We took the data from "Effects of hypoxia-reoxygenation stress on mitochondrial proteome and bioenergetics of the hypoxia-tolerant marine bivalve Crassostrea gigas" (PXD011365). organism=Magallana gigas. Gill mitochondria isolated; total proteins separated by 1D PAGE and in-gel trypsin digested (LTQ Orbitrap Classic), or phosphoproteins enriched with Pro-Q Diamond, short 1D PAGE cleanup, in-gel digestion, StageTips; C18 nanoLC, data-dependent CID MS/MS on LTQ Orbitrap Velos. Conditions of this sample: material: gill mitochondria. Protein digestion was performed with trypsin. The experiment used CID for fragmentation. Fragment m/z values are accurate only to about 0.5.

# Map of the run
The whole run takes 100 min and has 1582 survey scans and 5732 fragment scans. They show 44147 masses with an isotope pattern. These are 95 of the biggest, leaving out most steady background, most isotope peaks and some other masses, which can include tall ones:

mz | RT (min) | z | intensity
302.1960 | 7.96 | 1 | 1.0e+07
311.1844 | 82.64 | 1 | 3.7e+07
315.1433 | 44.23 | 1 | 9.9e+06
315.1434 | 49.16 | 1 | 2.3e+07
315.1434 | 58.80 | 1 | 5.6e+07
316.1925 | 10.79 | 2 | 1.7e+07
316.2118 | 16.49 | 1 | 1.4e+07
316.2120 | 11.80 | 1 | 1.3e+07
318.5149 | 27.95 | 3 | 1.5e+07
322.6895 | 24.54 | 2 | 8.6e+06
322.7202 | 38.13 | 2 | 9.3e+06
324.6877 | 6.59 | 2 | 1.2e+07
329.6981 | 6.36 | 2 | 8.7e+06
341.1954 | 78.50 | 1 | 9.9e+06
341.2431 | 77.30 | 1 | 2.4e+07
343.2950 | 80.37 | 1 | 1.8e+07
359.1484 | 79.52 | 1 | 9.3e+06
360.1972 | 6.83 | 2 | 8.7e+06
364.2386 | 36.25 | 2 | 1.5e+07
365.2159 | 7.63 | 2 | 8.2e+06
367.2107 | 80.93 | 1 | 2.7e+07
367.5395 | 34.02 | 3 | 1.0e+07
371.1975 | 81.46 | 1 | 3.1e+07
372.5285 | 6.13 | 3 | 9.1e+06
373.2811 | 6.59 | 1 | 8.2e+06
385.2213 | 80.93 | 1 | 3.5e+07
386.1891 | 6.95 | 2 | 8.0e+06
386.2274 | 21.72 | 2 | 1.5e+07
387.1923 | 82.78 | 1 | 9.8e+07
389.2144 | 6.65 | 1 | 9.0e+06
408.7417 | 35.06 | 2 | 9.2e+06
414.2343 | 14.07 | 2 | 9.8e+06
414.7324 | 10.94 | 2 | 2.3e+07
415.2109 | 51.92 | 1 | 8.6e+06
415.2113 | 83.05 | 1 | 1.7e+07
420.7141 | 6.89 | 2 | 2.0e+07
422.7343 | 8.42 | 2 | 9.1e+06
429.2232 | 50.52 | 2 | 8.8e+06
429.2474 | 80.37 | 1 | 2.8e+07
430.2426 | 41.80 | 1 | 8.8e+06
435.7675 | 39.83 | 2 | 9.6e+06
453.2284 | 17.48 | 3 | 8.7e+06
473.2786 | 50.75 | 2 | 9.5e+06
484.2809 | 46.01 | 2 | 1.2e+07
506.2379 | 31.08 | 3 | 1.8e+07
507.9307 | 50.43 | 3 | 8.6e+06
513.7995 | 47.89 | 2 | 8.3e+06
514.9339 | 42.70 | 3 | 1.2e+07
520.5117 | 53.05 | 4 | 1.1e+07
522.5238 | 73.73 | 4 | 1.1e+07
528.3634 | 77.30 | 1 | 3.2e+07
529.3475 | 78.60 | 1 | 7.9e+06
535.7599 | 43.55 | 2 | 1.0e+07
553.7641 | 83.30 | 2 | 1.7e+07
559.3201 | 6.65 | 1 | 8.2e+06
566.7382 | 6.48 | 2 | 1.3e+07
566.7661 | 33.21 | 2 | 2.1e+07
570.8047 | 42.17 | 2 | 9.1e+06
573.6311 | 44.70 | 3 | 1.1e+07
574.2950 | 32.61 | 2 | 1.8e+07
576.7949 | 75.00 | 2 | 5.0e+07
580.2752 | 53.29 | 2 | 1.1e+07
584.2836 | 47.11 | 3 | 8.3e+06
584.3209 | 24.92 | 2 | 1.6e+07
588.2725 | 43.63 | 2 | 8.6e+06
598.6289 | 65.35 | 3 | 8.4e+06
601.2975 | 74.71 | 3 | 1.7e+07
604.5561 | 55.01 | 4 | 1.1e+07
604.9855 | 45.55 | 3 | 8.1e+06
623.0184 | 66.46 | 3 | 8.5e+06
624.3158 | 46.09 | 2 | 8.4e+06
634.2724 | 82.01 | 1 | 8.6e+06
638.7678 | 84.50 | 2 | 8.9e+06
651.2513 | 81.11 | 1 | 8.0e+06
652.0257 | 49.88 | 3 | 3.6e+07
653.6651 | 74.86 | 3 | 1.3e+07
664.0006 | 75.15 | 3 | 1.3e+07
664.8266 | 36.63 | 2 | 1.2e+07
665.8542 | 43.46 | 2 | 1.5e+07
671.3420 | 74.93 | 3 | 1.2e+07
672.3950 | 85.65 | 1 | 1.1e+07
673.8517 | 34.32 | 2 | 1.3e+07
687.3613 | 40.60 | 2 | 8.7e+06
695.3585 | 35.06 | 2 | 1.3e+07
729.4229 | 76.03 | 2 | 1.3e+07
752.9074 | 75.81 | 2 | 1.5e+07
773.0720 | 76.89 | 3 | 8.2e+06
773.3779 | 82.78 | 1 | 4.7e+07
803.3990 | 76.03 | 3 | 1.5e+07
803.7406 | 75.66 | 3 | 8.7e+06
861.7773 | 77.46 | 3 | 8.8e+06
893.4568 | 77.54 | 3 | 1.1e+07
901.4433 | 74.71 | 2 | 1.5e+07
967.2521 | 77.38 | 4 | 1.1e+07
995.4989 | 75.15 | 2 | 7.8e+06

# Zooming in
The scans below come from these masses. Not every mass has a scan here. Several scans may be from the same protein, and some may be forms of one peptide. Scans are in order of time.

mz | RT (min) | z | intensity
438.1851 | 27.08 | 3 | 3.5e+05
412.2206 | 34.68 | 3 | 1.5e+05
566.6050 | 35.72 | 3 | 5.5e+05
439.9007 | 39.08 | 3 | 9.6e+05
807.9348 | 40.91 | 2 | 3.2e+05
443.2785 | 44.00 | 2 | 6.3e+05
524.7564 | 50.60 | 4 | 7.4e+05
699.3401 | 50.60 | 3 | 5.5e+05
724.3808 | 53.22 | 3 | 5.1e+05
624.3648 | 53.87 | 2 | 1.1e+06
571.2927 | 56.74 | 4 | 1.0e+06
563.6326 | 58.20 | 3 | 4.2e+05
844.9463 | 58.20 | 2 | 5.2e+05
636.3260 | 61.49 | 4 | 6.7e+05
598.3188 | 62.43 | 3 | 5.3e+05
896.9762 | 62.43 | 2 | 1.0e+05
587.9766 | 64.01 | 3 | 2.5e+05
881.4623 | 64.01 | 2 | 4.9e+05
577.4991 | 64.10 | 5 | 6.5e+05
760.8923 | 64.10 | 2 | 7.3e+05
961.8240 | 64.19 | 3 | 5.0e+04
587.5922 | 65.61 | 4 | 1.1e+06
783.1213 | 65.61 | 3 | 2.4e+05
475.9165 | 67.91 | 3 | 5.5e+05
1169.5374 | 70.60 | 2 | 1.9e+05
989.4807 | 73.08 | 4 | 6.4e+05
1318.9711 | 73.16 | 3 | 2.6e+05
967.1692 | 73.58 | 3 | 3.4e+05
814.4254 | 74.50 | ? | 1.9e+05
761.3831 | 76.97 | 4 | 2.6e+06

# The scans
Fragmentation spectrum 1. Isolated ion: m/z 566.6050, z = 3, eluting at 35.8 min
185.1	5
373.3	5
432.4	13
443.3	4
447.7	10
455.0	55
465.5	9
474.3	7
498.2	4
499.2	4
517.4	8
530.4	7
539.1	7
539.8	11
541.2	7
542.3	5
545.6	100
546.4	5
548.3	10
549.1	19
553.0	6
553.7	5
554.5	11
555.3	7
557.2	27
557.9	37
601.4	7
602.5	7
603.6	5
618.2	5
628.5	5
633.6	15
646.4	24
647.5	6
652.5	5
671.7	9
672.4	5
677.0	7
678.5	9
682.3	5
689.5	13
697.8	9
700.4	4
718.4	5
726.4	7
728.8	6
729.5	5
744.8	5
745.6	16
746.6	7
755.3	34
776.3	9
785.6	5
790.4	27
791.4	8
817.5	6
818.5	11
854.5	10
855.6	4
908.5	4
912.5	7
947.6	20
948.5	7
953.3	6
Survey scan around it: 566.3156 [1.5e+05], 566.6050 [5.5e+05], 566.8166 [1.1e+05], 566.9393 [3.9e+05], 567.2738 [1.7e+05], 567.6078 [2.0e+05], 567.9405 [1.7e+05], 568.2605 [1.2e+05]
Top hit: (ac)-M(ox)DKGQGDYVEKLEK (confidence 99%)
Marked peaks: y4 = 517.4 | y5 = 646.4 | y6 = 745.6 | y7 = 908.5 | y7^2 = 455.0 | y11^2 = 633.6 | y12^2 = 697.8 | y12^3 = 465.5 | y13^2 = 755.3 | b5 = 618.2 | b7 = 790.4 | b8 = 953.3 | b13^2 = 776.3 | y5-H2O = 628.5 | y5 13C = 647.5 | y6 13C = 746.6 | b7 13C = 791.4

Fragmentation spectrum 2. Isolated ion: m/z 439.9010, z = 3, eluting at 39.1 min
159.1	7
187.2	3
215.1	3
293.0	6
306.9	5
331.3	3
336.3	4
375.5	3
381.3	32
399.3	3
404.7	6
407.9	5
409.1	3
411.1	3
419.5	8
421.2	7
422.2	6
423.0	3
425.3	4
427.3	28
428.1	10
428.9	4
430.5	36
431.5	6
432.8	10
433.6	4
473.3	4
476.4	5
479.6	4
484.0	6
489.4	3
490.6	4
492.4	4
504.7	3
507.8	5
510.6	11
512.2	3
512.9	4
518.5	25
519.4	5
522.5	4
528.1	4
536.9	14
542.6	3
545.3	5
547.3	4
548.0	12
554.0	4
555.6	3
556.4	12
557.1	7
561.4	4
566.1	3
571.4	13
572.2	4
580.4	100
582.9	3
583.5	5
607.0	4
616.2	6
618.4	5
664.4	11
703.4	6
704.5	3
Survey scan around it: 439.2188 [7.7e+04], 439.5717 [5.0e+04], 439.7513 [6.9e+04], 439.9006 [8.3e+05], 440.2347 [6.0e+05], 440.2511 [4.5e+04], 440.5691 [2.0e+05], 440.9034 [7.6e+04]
Top hit: SASFQTISALHR (confidence 75%)
Marked peaks: y3 = 425.3 | y9^2 = 536.9 | y10^2 = 580.4 | b2 = 159.1 | y10-H2O^2 = 571.4 | y10-H2O^3 = 381.3

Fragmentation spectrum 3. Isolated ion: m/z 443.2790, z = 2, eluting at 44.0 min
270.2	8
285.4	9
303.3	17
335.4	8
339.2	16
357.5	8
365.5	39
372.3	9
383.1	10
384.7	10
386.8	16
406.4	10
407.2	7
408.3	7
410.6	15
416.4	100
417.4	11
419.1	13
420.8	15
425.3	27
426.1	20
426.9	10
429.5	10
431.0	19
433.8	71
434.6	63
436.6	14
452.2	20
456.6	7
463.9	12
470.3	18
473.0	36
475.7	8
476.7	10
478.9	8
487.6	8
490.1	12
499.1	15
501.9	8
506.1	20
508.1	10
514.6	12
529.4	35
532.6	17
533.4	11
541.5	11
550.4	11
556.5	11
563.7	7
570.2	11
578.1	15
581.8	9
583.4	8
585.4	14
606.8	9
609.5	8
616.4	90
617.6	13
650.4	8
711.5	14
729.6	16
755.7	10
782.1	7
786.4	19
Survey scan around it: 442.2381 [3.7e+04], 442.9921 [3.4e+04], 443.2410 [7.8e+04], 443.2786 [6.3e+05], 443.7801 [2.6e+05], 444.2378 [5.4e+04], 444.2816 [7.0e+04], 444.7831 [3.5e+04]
Top hit: VGLSIIQR (confidence 99%)
Marked peaks: y2 = 303.3 | y3 = 416.4 | y4 = 529.4 | y5 = 616.4 | y6 = 729.6 | y6^2 = 365.5 | b3 = 270.2 | b4 = 357.5 | b5 = 470.3 | b6 = 583.4 | b7 = 711.5 | p-H2O^2 = 433.8 | y3 13C = 417.4 | y5 13C = 617.6

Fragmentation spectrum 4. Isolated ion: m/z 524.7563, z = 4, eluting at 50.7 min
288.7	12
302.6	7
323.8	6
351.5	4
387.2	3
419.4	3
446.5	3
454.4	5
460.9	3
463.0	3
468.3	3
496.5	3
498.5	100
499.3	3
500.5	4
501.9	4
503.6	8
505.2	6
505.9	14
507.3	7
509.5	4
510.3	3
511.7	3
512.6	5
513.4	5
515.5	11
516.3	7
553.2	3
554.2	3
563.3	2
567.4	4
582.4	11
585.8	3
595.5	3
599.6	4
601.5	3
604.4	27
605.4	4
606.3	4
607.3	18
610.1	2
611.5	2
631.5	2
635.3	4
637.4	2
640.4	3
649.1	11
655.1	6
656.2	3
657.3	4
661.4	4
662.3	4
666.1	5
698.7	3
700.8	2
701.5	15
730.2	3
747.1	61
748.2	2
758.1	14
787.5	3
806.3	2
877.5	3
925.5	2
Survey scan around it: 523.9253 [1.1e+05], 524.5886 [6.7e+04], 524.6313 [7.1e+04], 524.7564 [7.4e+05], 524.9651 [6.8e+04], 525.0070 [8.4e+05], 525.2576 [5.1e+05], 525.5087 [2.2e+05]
Top hit: NKDFVPVVSHDYIYDER (confidence 99%)
Marked peaks: y4 = 582.4 | y10^2 = 649.1 | y12^2 = 747.1 | y12^3 = 498.5 | b5 = 604.4 | b13^2 = 758.1 | b13^3 = 505.9 | b6 or b12^2 = 701.5 | b5 13C = 605.4

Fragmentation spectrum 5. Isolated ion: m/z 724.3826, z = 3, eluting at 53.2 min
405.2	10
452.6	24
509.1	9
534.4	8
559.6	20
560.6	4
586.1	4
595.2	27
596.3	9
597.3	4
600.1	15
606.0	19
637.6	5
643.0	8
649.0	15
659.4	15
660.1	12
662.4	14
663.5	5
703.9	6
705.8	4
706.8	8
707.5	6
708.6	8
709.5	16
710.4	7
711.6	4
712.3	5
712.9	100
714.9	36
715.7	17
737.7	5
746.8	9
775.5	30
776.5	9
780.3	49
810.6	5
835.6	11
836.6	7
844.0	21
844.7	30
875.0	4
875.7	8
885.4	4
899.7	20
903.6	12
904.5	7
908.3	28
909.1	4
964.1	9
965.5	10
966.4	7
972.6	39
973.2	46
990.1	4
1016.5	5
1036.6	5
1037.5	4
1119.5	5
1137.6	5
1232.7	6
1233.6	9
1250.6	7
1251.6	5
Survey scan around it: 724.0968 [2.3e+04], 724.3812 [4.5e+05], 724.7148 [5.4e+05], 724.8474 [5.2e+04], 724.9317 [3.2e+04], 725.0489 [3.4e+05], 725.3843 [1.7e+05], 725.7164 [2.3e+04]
Top hit: QVEQQLQEATIKLQETER (confidence 99%)
Marked peaks: y3 = 405.2 | y4 = 534.4 | y5 = 662.4 | y6 = 775.5 | y7 = 903.6 | y7^2 = 452.6 | y8 = 1016.5 | y8^2 = 509.1 | y9^2 = 559.6 | y10^2 = 595.2 | y11^2 = 659.4 | y13^2 = 780.3 | y14^2 = 844.0 | y15^2 = 908.3 | y15^3 = 606.0 | y16^2 = 972.6 | y16^3 = 649.0 | b6-NH3 = 709.5 | b8-H2O = 965.5 | b9-H2O = 1036.6 | b10-H2O = 1137.6 | b13-H2O^2 = 746.8 | b14-H2O^2 = 810.6 | b17-H2O^2 = 990.1 | y5 13C = 663.5 | b6-NH3 13C = 710.4 | y6 13C = 776.5 | y7 13C = 904.5 | b9-H2O 13C = 1037.5

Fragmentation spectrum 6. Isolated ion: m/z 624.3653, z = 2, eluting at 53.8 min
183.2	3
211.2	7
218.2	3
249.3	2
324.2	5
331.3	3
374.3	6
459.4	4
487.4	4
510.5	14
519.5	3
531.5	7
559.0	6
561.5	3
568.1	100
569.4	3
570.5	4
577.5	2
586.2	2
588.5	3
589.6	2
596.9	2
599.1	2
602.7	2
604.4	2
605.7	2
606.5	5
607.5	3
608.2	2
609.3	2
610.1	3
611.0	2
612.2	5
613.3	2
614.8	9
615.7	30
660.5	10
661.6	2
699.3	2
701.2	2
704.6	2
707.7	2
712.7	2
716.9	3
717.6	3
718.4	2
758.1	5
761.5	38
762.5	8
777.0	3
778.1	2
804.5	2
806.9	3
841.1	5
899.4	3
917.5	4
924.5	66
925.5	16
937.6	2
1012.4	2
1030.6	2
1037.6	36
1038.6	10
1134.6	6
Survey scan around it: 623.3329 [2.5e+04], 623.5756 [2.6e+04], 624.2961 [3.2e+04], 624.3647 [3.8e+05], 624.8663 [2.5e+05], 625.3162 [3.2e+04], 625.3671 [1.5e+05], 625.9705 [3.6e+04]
Top hit: LPIYTESIIAK (confidence 99%)
Marked peaks: y2 = 218.2 | y3 = 331.3 | y5 = 531.5 | y6 = 660.5 | y7 = 761.5 | y8 = 924.5 | y9 = 1037.6 | y10 = 1134.6 | y10^2 = 568.1 | b2 = 211.2 | b3 = 324.2 | b4 = 487.4 | b7 = 804.5 | b8 = 917.5 | b9 = 1030.6 | y9-H2O^2 = 510.5 | b6-H2O = 699.3 | b8-H2O = 899.4 | a2 = 183.2 | p-H2O^2 = 615.7 | y6 13C = 661.6 | y7 13C = 762.5 | y8 13C = 925.5 | y9 13C = 1038.6

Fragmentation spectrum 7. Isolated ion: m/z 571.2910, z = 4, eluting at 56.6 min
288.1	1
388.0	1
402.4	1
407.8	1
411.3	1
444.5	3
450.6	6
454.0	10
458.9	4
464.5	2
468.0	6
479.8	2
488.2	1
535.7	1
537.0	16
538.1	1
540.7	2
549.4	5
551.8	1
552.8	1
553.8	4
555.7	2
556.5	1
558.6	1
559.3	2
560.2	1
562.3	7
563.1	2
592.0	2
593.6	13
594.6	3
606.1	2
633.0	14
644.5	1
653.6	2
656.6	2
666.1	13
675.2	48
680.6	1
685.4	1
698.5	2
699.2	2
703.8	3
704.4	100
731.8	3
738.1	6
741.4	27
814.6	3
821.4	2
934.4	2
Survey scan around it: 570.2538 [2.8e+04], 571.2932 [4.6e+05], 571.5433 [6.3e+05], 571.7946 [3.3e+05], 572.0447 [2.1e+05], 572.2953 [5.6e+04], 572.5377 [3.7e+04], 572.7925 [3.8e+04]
Top hit: ATDVDRYIYLNALAERNER (confidence 99%)
Marked peaks: y9^2 = 537.0 | y10^2 = 593.6 | y11^2 = 675.2 | y15^3 = 633.0 | y17^3 = 704.4 | b7 = 821.4 | b8 = 934.4 | b8^2 = 468.0 | b9^2 = 549.4 | b10^2 = 606.1 | y11-H2O^2 or y16^3 = 666.1

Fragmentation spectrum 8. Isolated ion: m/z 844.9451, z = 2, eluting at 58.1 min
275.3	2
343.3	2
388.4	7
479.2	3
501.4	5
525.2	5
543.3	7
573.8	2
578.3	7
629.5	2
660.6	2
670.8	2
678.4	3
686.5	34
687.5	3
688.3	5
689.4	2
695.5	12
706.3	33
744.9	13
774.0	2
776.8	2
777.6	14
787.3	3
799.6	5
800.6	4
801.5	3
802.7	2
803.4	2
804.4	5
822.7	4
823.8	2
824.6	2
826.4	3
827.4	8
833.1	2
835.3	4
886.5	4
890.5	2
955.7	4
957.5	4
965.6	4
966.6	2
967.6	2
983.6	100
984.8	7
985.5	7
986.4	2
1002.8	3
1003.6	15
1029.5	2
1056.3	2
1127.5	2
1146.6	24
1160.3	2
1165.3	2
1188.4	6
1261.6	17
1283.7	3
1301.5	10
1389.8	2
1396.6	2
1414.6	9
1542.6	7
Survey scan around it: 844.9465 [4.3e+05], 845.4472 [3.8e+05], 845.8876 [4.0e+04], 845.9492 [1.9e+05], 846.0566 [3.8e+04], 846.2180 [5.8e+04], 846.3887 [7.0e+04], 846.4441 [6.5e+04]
Top hit: AEVQDYPSIGQIIQK (confidence 99%)
Marked peaks: y3 = 388.4 | y4 = 501.4 | y5 = 629.5 | y6 = 686.5 | y7 = 799.6 | y8 = 886.5 | y9 = 983.6 | y10 = 1146.6 | y11 = 1261.6 | y12 = 1389.8 | y12^2 = 695.5 | y13^2 = 744.9 | b5 = 543.3 | b6 = 706.3 | b7 = 803.4 | b8 = 890.5 | b9 = 1003.6 | b11 = 1188.4 | b12 = 1301.5 | b13 = 1414.6 | b14 = 1542.6 | y9-H2O = 965.6 | b5-H2O = 525.2 | b6-H2O = 688.3 | b9-H2O = 985.5 | b12-H2O = 1283.7 | b13-H2O = 1396.6 | a6 = 678.4 | y6 13C = 687.5

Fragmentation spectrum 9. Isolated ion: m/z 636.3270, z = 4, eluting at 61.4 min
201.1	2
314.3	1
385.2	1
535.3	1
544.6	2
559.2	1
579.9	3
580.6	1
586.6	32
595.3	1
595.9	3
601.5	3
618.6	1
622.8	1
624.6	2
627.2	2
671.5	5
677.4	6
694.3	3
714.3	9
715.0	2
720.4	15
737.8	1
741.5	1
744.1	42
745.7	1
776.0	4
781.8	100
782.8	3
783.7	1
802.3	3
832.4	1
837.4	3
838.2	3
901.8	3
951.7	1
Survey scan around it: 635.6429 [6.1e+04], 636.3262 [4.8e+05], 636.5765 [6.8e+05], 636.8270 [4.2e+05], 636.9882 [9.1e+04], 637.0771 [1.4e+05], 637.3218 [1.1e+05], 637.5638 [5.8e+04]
Top hit: SILAEQVQASEEVAAEAEEARRR (confidence 90%)
Marked peaks: y9^2 = 544.6 | y10^2 = 579.9 | y12^2 = 694.3 | y14^2 = 802.3 | y15^2 = 837.4 | y16^2 = 901.8 | y16^3 = 601.5 | y19^3 = 720.4 | y20^3 = 744.1 | y21^3 = 781.8 | b2 = 201.1 | y19-H2O^3 = 714.3

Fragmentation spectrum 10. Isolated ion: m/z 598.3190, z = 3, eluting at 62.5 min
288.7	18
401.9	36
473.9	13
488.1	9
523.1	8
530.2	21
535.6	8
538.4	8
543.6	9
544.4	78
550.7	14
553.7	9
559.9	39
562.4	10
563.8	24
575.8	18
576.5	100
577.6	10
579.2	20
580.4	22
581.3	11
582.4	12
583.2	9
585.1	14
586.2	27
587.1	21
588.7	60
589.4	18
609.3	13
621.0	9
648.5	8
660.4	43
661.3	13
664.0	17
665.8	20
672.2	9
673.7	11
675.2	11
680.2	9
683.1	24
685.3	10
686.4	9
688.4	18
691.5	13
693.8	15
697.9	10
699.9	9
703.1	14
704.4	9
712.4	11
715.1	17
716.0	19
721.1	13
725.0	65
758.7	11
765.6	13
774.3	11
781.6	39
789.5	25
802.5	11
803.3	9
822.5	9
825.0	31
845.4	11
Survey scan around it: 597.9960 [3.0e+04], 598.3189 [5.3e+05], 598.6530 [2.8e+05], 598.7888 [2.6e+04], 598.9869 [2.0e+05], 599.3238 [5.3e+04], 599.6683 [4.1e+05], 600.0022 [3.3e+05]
Top hit: SGSLEFLIDRVPTSSGK (confidence 99%)
Marked peaks: y6 = 576.5 | y7 = 675.2 | y9^2 = 473.9 | y10^2 = 530.2 | y12^2 = 660.4 | y13^2 = 725.0 | y14^2 = 781.6 | y15^2 = 825.0 | b10^2 = 559.9 | b11^2 = 609.3 | y6 13C = 577.6

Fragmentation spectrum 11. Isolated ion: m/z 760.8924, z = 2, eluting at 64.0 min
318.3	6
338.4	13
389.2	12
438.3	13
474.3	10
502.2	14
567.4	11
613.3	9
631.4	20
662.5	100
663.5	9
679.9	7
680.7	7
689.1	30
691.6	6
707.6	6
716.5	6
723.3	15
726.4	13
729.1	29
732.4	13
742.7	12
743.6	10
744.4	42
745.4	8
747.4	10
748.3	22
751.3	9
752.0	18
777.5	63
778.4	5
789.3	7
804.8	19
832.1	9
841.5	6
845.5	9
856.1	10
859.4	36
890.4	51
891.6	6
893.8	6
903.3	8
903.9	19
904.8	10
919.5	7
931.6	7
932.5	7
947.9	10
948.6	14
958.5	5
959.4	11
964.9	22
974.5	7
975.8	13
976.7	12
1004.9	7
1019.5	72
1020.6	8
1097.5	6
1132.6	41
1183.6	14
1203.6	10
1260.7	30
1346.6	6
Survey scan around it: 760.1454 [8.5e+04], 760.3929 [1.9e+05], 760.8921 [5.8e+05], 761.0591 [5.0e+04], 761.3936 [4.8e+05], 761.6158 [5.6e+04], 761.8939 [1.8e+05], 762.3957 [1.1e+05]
Top hit: M(ox)IGALELDPNLYR (confidence 99%)
Marked peaks: y5 = 662.5 | y6 = 777.5 | y7 = 890.4 | y8 = 1019.5 | y9 = 1132.6 | y10 = 1203.6 | y11 = 1260.7 | b3 = 318.3 | b4 = 389.2 | b5 = 502.2 | b6 = 631.4 | b7 = 744.4 | b8 = 859.4 | b11 = 1183.6 | b12 = 1346.6 | b6-H2O = 613.3 | b7-H2O = 726.4 | b8-H2O = 841.5 | a5 = 474.3 | a7 = 716.5 | p-H2O^2 = 752.0 | y5 13C = 663.5 | b7 13C = 745.4 | y6 13C = 778.4 | y7 13C = 891.6 | y8 13C = 1020.6

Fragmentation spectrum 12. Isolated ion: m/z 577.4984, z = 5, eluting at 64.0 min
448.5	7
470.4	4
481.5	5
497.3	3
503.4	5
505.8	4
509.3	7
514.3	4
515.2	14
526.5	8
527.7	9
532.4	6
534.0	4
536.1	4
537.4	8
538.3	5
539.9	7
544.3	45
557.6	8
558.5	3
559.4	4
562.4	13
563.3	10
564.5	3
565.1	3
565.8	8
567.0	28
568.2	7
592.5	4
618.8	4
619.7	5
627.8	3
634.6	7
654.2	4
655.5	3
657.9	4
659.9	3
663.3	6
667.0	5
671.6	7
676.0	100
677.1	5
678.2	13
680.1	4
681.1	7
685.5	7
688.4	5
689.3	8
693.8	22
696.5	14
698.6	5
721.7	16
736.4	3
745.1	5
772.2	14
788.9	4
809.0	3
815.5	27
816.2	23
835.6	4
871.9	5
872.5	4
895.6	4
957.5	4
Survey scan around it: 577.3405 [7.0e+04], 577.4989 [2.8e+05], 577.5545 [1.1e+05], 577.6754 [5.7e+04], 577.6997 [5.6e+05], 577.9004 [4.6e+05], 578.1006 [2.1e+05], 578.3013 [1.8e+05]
Top hit: LASQRELDDLISTSSDVGKNVHELEK (confidence 99%)
Marked peaks: y12^2 = 678.2 | y14^2 = 772.2 | y15^2 = 815.5 | y15^3 = 544.3 | b6 = 685.5 | y14^3 or b9^2 = 515.2 | y13^2 or b13^2 = 721.7

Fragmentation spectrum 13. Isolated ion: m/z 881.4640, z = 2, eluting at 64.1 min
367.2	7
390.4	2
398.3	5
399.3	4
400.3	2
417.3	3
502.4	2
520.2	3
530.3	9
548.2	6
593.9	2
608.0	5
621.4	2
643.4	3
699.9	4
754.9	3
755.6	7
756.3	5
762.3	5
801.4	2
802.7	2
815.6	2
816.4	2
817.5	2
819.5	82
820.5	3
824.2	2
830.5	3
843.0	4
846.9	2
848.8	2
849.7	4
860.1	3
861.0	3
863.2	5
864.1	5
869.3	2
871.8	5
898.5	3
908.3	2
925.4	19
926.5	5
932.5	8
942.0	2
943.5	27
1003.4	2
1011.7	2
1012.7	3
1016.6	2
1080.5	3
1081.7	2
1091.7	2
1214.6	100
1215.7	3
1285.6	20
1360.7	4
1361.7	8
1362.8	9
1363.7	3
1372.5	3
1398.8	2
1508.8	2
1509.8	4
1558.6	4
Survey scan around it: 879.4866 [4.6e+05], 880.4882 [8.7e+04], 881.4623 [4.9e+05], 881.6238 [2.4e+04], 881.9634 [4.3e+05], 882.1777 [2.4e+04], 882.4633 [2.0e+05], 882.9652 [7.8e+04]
Top hit: YSILAPNAIPQGFADGK (confidence 99%)
Marked peaks: y8 = 819.5 | y9 = 932.5 | y10 = 1003.4 | y10^2 = 502.4 | y12 = 1214.6 | y13 = 1285.6 | y13^2 = 643.4 | y14 = 1398.8 | y14^2 = 699.9 | b5 = 548.2 | b8 = 830.5 | b9 = 943.5 | y8-H2O = 801.4 | b5-H2O = 530.3 | b9-H2O = 925.4 | y8 13C = 820.5 | y12 13C = 1215.7

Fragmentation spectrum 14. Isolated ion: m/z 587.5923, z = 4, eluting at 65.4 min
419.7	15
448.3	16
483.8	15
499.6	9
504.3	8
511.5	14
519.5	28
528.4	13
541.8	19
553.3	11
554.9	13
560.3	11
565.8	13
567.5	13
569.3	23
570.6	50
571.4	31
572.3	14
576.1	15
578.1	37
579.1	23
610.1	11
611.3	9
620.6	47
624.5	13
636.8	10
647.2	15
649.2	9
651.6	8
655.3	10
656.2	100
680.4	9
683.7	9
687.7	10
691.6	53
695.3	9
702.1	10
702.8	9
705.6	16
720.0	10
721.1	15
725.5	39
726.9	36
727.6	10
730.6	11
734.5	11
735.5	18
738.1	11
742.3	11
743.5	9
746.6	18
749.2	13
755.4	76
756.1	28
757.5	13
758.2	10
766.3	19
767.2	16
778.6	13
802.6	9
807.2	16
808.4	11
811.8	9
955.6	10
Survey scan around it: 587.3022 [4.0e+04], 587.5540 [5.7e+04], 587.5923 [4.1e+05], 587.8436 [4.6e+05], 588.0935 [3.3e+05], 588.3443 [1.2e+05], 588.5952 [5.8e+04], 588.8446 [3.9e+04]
Top hit: TIKPTAIIGAAAVPHAFTEGIIR (confidence 99%)
Marked peaks: y11^2 = 620.6 | y12^2 = 656.2 | y13^2 = 691.6 | y14^2 = 726.9 | y15^2 = 755.4 | b7 = 725.5 | b11^2 = 519.5 | b12^2 = 554.9

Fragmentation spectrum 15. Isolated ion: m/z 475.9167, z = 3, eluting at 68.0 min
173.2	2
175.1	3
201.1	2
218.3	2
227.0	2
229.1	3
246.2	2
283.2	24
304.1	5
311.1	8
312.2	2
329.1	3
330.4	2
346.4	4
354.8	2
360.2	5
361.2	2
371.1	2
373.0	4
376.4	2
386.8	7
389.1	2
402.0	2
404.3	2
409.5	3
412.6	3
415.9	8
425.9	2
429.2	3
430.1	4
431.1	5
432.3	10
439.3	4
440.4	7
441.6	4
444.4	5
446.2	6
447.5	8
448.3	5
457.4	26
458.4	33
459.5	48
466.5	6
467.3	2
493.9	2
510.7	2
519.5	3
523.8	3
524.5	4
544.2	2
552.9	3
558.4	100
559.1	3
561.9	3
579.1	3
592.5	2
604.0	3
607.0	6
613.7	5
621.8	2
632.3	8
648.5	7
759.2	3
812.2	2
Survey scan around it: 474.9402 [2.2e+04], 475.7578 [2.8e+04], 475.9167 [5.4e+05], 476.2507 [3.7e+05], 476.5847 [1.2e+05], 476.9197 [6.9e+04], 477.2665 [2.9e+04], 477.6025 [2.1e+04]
Top hit: no confident match

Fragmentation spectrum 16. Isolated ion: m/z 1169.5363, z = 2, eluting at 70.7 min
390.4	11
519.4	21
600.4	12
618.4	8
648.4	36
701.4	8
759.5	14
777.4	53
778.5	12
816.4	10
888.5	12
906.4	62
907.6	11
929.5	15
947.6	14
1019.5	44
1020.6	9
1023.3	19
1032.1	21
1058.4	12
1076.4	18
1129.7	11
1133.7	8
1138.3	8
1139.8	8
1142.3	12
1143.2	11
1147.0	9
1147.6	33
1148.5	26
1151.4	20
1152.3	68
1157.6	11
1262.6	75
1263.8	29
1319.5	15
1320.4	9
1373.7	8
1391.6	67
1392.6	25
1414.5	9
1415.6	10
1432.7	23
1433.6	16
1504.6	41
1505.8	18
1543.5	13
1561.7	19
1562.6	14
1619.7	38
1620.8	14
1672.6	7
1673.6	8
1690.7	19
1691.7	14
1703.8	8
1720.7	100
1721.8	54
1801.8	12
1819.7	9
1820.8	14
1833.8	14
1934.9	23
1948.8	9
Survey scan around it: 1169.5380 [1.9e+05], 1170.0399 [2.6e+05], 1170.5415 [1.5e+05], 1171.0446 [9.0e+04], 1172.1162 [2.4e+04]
Top hit: FQQTITDLEDQLEEEEQSR (confidence 99%)
Marked peaks: y3 = 390.4 | y4 = 519.4 | y5 = 648.4 | y6 = 777.4 | y7 = 906.4 | y8 = 1019.5 | y9 = 1147.6 | y10 = 1262.6 | y11 = 1391.6 | y12 = 1504.6 | y13 = 1619.7 | y14 = 1720.7 | y15 = 1833.8 | y16 = 1934.9 | y17^2 = 1032.1 | b5 = 618.4 | b8 = 947.6 | b9 = 1076.4 | b11 = 1319.5 | b12 = 1432.7 | b13 = 1561.7 | b14 = 1690.7 | b15 = 1819.7 | b16 = 1948.8 | y11-H2O = 1373.7 | y14-NH3 = 1703.8 | b5-H2O = 600.4 | b6-H2O = 701.4 | b7-H2O = 816.4 | b8-H2O = 929.5 | b9-H2O = 1058.4 | b12-NH3 = 1415.6 | b14-H2O = 1672.6 | b15-H2O = 1801.8 | y6 13C = 778.5 | y7 13C = 907.6 | y8 13C = 1020.6 | y9 13C = 1148.5 | y10 13C = 1263.8 | b11 13C = 1320.4 | y11 13C = 1392.6 | b12 13C = 1433.6 | y12 13C = 1505.8 | b13 13C = 1562.6 | y13 13C = 1620.8 | b14-H2O 13C = 1673.6 | b14 13C = 1691.7 | y14 13C = 1721.8

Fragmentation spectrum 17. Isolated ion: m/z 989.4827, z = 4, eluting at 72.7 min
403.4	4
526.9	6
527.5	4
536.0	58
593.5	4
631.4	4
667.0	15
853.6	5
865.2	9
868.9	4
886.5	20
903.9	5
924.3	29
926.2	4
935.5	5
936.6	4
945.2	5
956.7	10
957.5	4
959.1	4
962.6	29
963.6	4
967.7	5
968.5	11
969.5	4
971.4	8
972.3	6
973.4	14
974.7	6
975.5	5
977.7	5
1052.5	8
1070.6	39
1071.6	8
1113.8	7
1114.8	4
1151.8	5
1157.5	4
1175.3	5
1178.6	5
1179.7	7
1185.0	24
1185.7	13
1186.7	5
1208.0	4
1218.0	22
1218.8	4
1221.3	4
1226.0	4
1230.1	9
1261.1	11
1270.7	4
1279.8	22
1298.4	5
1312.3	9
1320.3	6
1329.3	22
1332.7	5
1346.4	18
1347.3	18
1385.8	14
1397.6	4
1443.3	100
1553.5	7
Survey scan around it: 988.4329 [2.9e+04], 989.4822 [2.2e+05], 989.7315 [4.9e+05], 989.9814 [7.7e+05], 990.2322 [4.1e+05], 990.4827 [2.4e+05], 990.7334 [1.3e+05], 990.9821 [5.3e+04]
Top hit: NTTSVQATGSKGEAPLWNEEDGWVVLDPPSDTAVVER (confidence 90%)
Marked peaks: y3 = 403.4 | y9 = 973.4 | y10 = 1070.6 | y10^2 = 536.0 | y11 = 1185.7 | y11^2 = 593.5 | y13 = 1397.6 | y23^2 = 1312.3 | b14 = 1332.7 | b14^2 = 667.0 | b17^2 = 865.2 | b23^2 = 1230.1 | b24^2 = 1279.8 | b25^2 = 1329.3 | b26^2 = 1385.8 | b27^2 = 1443.3 | y10-H2O = 1052.5 | y10 13C = 1071.6 | y11 13C = 1186.7

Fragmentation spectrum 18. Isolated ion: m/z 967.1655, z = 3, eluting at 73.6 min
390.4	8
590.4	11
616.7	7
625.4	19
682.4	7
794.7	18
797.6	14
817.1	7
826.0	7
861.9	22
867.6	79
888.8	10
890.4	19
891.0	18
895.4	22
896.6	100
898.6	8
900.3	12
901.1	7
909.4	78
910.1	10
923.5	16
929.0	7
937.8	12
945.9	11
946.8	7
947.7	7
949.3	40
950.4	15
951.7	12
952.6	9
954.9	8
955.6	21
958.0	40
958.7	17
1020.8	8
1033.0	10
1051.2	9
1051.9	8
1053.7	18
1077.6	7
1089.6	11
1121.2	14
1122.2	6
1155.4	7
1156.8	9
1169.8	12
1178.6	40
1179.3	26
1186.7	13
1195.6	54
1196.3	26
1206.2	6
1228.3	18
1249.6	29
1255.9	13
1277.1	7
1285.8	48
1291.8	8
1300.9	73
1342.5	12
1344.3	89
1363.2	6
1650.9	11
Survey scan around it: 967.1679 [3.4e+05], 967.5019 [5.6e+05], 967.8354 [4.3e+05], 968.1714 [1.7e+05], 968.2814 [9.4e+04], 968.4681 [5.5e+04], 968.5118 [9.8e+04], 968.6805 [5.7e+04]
Top hit: VISPLPDIFKPEEANPTQEGFTVNTR (confidence 99%)
Marked peaks: y3 = 390.4 | y5 = 590.4 | y7 = 794.7 | y8 = 923.5 | y11 = 1249.6 | y11^2 = 625.4 | y12^2 = 682.4 | y16^2 = 895.4 | y18^2 = 1033.0 | y19^2 = 1089.6 | y21^2 = 1195.6 | y21^3 = 797.6 | y23^2 = 1300.9 | y23^3 = 867.6 | y24^2 = 1344.3 | y24^3 = 896.6 | b15 = 1650.9 | b15^2 = 826.0 | b19^2 = 1053.7 | b22^2 = 1206.2 | b23^2 = 1255.9 | b25^2 = 1363.2 | y21-H2O^2 = 1186.7 | y23-H2O^2 = 1291.8 | b15-H2O^2 = 817.1

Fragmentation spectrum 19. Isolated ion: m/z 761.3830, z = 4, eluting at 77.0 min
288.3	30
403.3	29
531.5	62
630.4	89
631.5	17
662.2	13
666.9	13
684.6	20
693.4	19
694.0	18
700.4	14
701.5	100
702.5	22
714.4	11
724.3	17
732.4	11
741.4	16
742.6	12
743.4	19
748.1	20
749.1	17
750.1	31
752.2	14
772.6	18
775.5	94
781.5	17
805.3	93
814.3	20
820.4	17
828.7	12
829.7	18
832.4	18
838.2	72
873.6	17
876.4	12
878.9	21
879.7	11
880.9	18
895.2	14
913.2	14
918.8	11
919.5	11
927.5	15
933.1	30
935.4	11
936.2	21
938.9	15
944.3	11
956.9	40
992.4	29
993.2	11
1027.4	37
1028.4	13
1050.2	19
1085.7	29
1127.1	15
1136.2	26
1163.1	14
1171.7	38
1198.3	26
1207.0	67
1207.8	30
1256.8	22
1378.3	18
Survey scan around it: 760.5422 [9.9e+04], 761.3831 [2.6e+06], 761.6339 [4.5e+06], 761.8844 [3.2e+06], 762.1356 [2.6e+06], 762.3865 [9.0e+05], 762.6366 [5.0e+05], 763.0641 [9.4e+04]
Top hit: DLNEELEALKTELEENLDATAAVQDIR (confidence 99%)
Marked peaks: y2 = 288.3 | y3 = 403.3 | y4 = 531.5 | y5 = 630.4 | y6 = 701.5 | y7 = 772.6 | y8 = 873.6 | y15^2 = 829.7 | b6 = 714.4 | b12^2 = 693.4 | b13^2 = 750.1 | b15^2 = 878.9 | b16^2 = 936.2 | b18^2 = 1050.2 | b19^2 = 1085.7 | b20^2 = 1136.2 | b21^2 = 1171.7 | b22^2 = 1207.0 | b25^2 = 1378.3 | b20-H2O^2 = 1127.1 | b22-H2O^2 = 1198.3 | b11 or b23^2 = 1256.8 | y5 13C = 631.5 | y6 13C = 702.5

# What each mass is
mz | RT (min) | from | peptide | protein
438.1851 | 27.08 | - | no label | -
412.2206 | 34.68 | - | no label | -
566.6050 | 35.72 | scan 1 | (ac)-M(ox)DKGQGDYVEKLEK | CARD domain-containing protein (A0A8W8LDB1)
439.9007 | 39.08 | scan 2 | SASFQTISALHR (uncertain) | Myosin heavy chain, striated muscle (K1QRU8), if the peptide is right
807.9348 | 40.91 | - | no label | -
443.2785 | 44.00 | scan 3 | VGLSIIQR | Myosin heavy chain, striated muscle (K1QRU8)
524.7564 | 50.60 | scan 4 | NKDFVPVVSHDYIYDER | CARD domain-containing protein (A0A8W8LDB1)
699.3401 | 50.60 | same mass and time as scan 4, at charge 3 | NKDFVPVVSHDYIYDER | CARD domain-containing protein (A0A8W8LDB1)
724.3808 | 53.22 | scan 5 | QVEQQLQEATIKLQETER | Myosin heavy chain, non-muscle (K1QXX7)
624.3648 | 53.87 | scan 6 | LPIYTESIIAK | Myosin heavy chain, striated muscle (K1QRU8)
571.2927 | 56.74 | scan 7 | ATDVDRYIYLNALAERNER | Malic enzyme (A0A8W8JA78)
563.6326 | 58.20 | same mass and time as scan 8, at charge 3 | AEVQDYPSIGQIIQK | Integrin beta (A0A8W8ML54)
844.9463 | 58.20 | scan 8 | AEVQDYPSIGQIIQK | Integrin beta (A0A8W8ML54)
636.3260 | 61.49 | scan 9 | SILAEQVQASEEVAAEAEEARRR | Myosin heavy chain, non-muscle (K1QXX7)
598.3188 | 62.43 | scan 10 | SGSLEFLIDRVPTSSGK | Alpha-mannosidase (K1Q1N1)
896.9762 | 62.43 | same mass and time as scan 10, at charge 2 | SGSLEFLIDRVPTSSGK | Alpha-mannosidase (K1Q1N1)
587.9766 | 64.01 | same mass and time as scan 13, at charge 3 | YSILAPNAIPQGFADGK | Myosin heavy chain, striated muscle (K1QRU8)
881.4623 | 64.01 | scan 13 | YSILAPNAIPQGFADGK | Myosin heavy chain, striated muscle (K1QRU8)
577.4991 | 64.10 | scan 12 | LASQRELDDLISTSSDVGKNVHELEK | Myosin heavy chain, non-muscle (K1QXX7)
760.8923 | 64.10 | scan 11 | M(ox)IGALELDPNLYR | Myosin heavy chain, non-muscle (K1QXX7)
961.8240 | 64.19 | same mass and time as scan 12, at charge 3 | LASQRELDDLISTSSDVGKNVHELEK | Myosin heavy chain, non-muscle (K1QXX7)
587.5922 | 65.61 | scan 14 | TIKPTAIIGAAAVPHAFTEGIIR | Malic enzyme (A0A8W8JA78)
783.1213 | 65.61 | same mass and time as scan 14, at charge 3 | TIKPTAIIGAAAVPHAFTEGIIR | Malic enzyme (A0A8W8JA78)
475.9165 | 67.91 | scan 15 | no label | -
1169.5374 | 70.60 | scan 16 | FQQTITDLEDQLEEEEQSR | Myosin heavy chain, non-muscle (K1QXX7)
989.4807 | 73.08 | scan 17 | NTTSVQATGSKGEAPLWNEEDGWVVLDPPSDTAVVER | ATP synthase subunit b (A0A8W8J0D1)
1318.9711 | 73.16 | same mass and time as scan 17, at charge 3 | NTTSVQATGSKGEAPLWNEEDGWVVLDPPSDTAVVER | ATP synthase subunit b (A0A8W8J0D1)
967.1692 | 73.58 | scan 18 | VISPLPDIFKPEEANPTQEGFTVNTR | Alpha-mannosidase (K1Q1N1)
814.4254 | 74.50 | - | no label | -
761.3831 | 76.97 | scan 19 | DLNEELEALKTELEENLDATAAVQDIR | Myosin heavy chain, non-muscle (K1QXX7)

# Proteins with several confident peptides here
- Scans 1 and 4: 2 peptides of CARD domain-containing protein (A0A8W8LDB1, Magallana gigas). These scans cover residues 1-14 and 811-827 of its 1449 residues.
- Scans 3, 6 and 13: 3 peptides of Myosin heavy chain, striated muscle (CGI_10025109, K1QRU8, Magallana gigas). These scans cover residues 133-143, 798-814 and 884-891 of its 1206 residues. Scan 2 may belong here too.
- Scans 5, 9, 11, 12, 16 and 19: 6 peptides of Myosin heavy chain, non-muscle (CGI_10008717, K1QXX7, Magallana gigas). These scans cover residues 514-526, 654-676, 712-730, 907-933, 1020-1037 and 1271-1296 of its 1727 residues.
- Scans 7 and 14: 2 peptides of Malic enzyme (A0A8W8JA78, Magallana gigas). These scans cover residues 108-126 and 414-436 of its 608 residues.
- Scans 10 and 18: 2 peptides of Alpha-mannosidase (CGI_10001588, K1Q1N1, Magallana gigas). These scans cover residues 675-700 and 884-900 of its 1074 residues.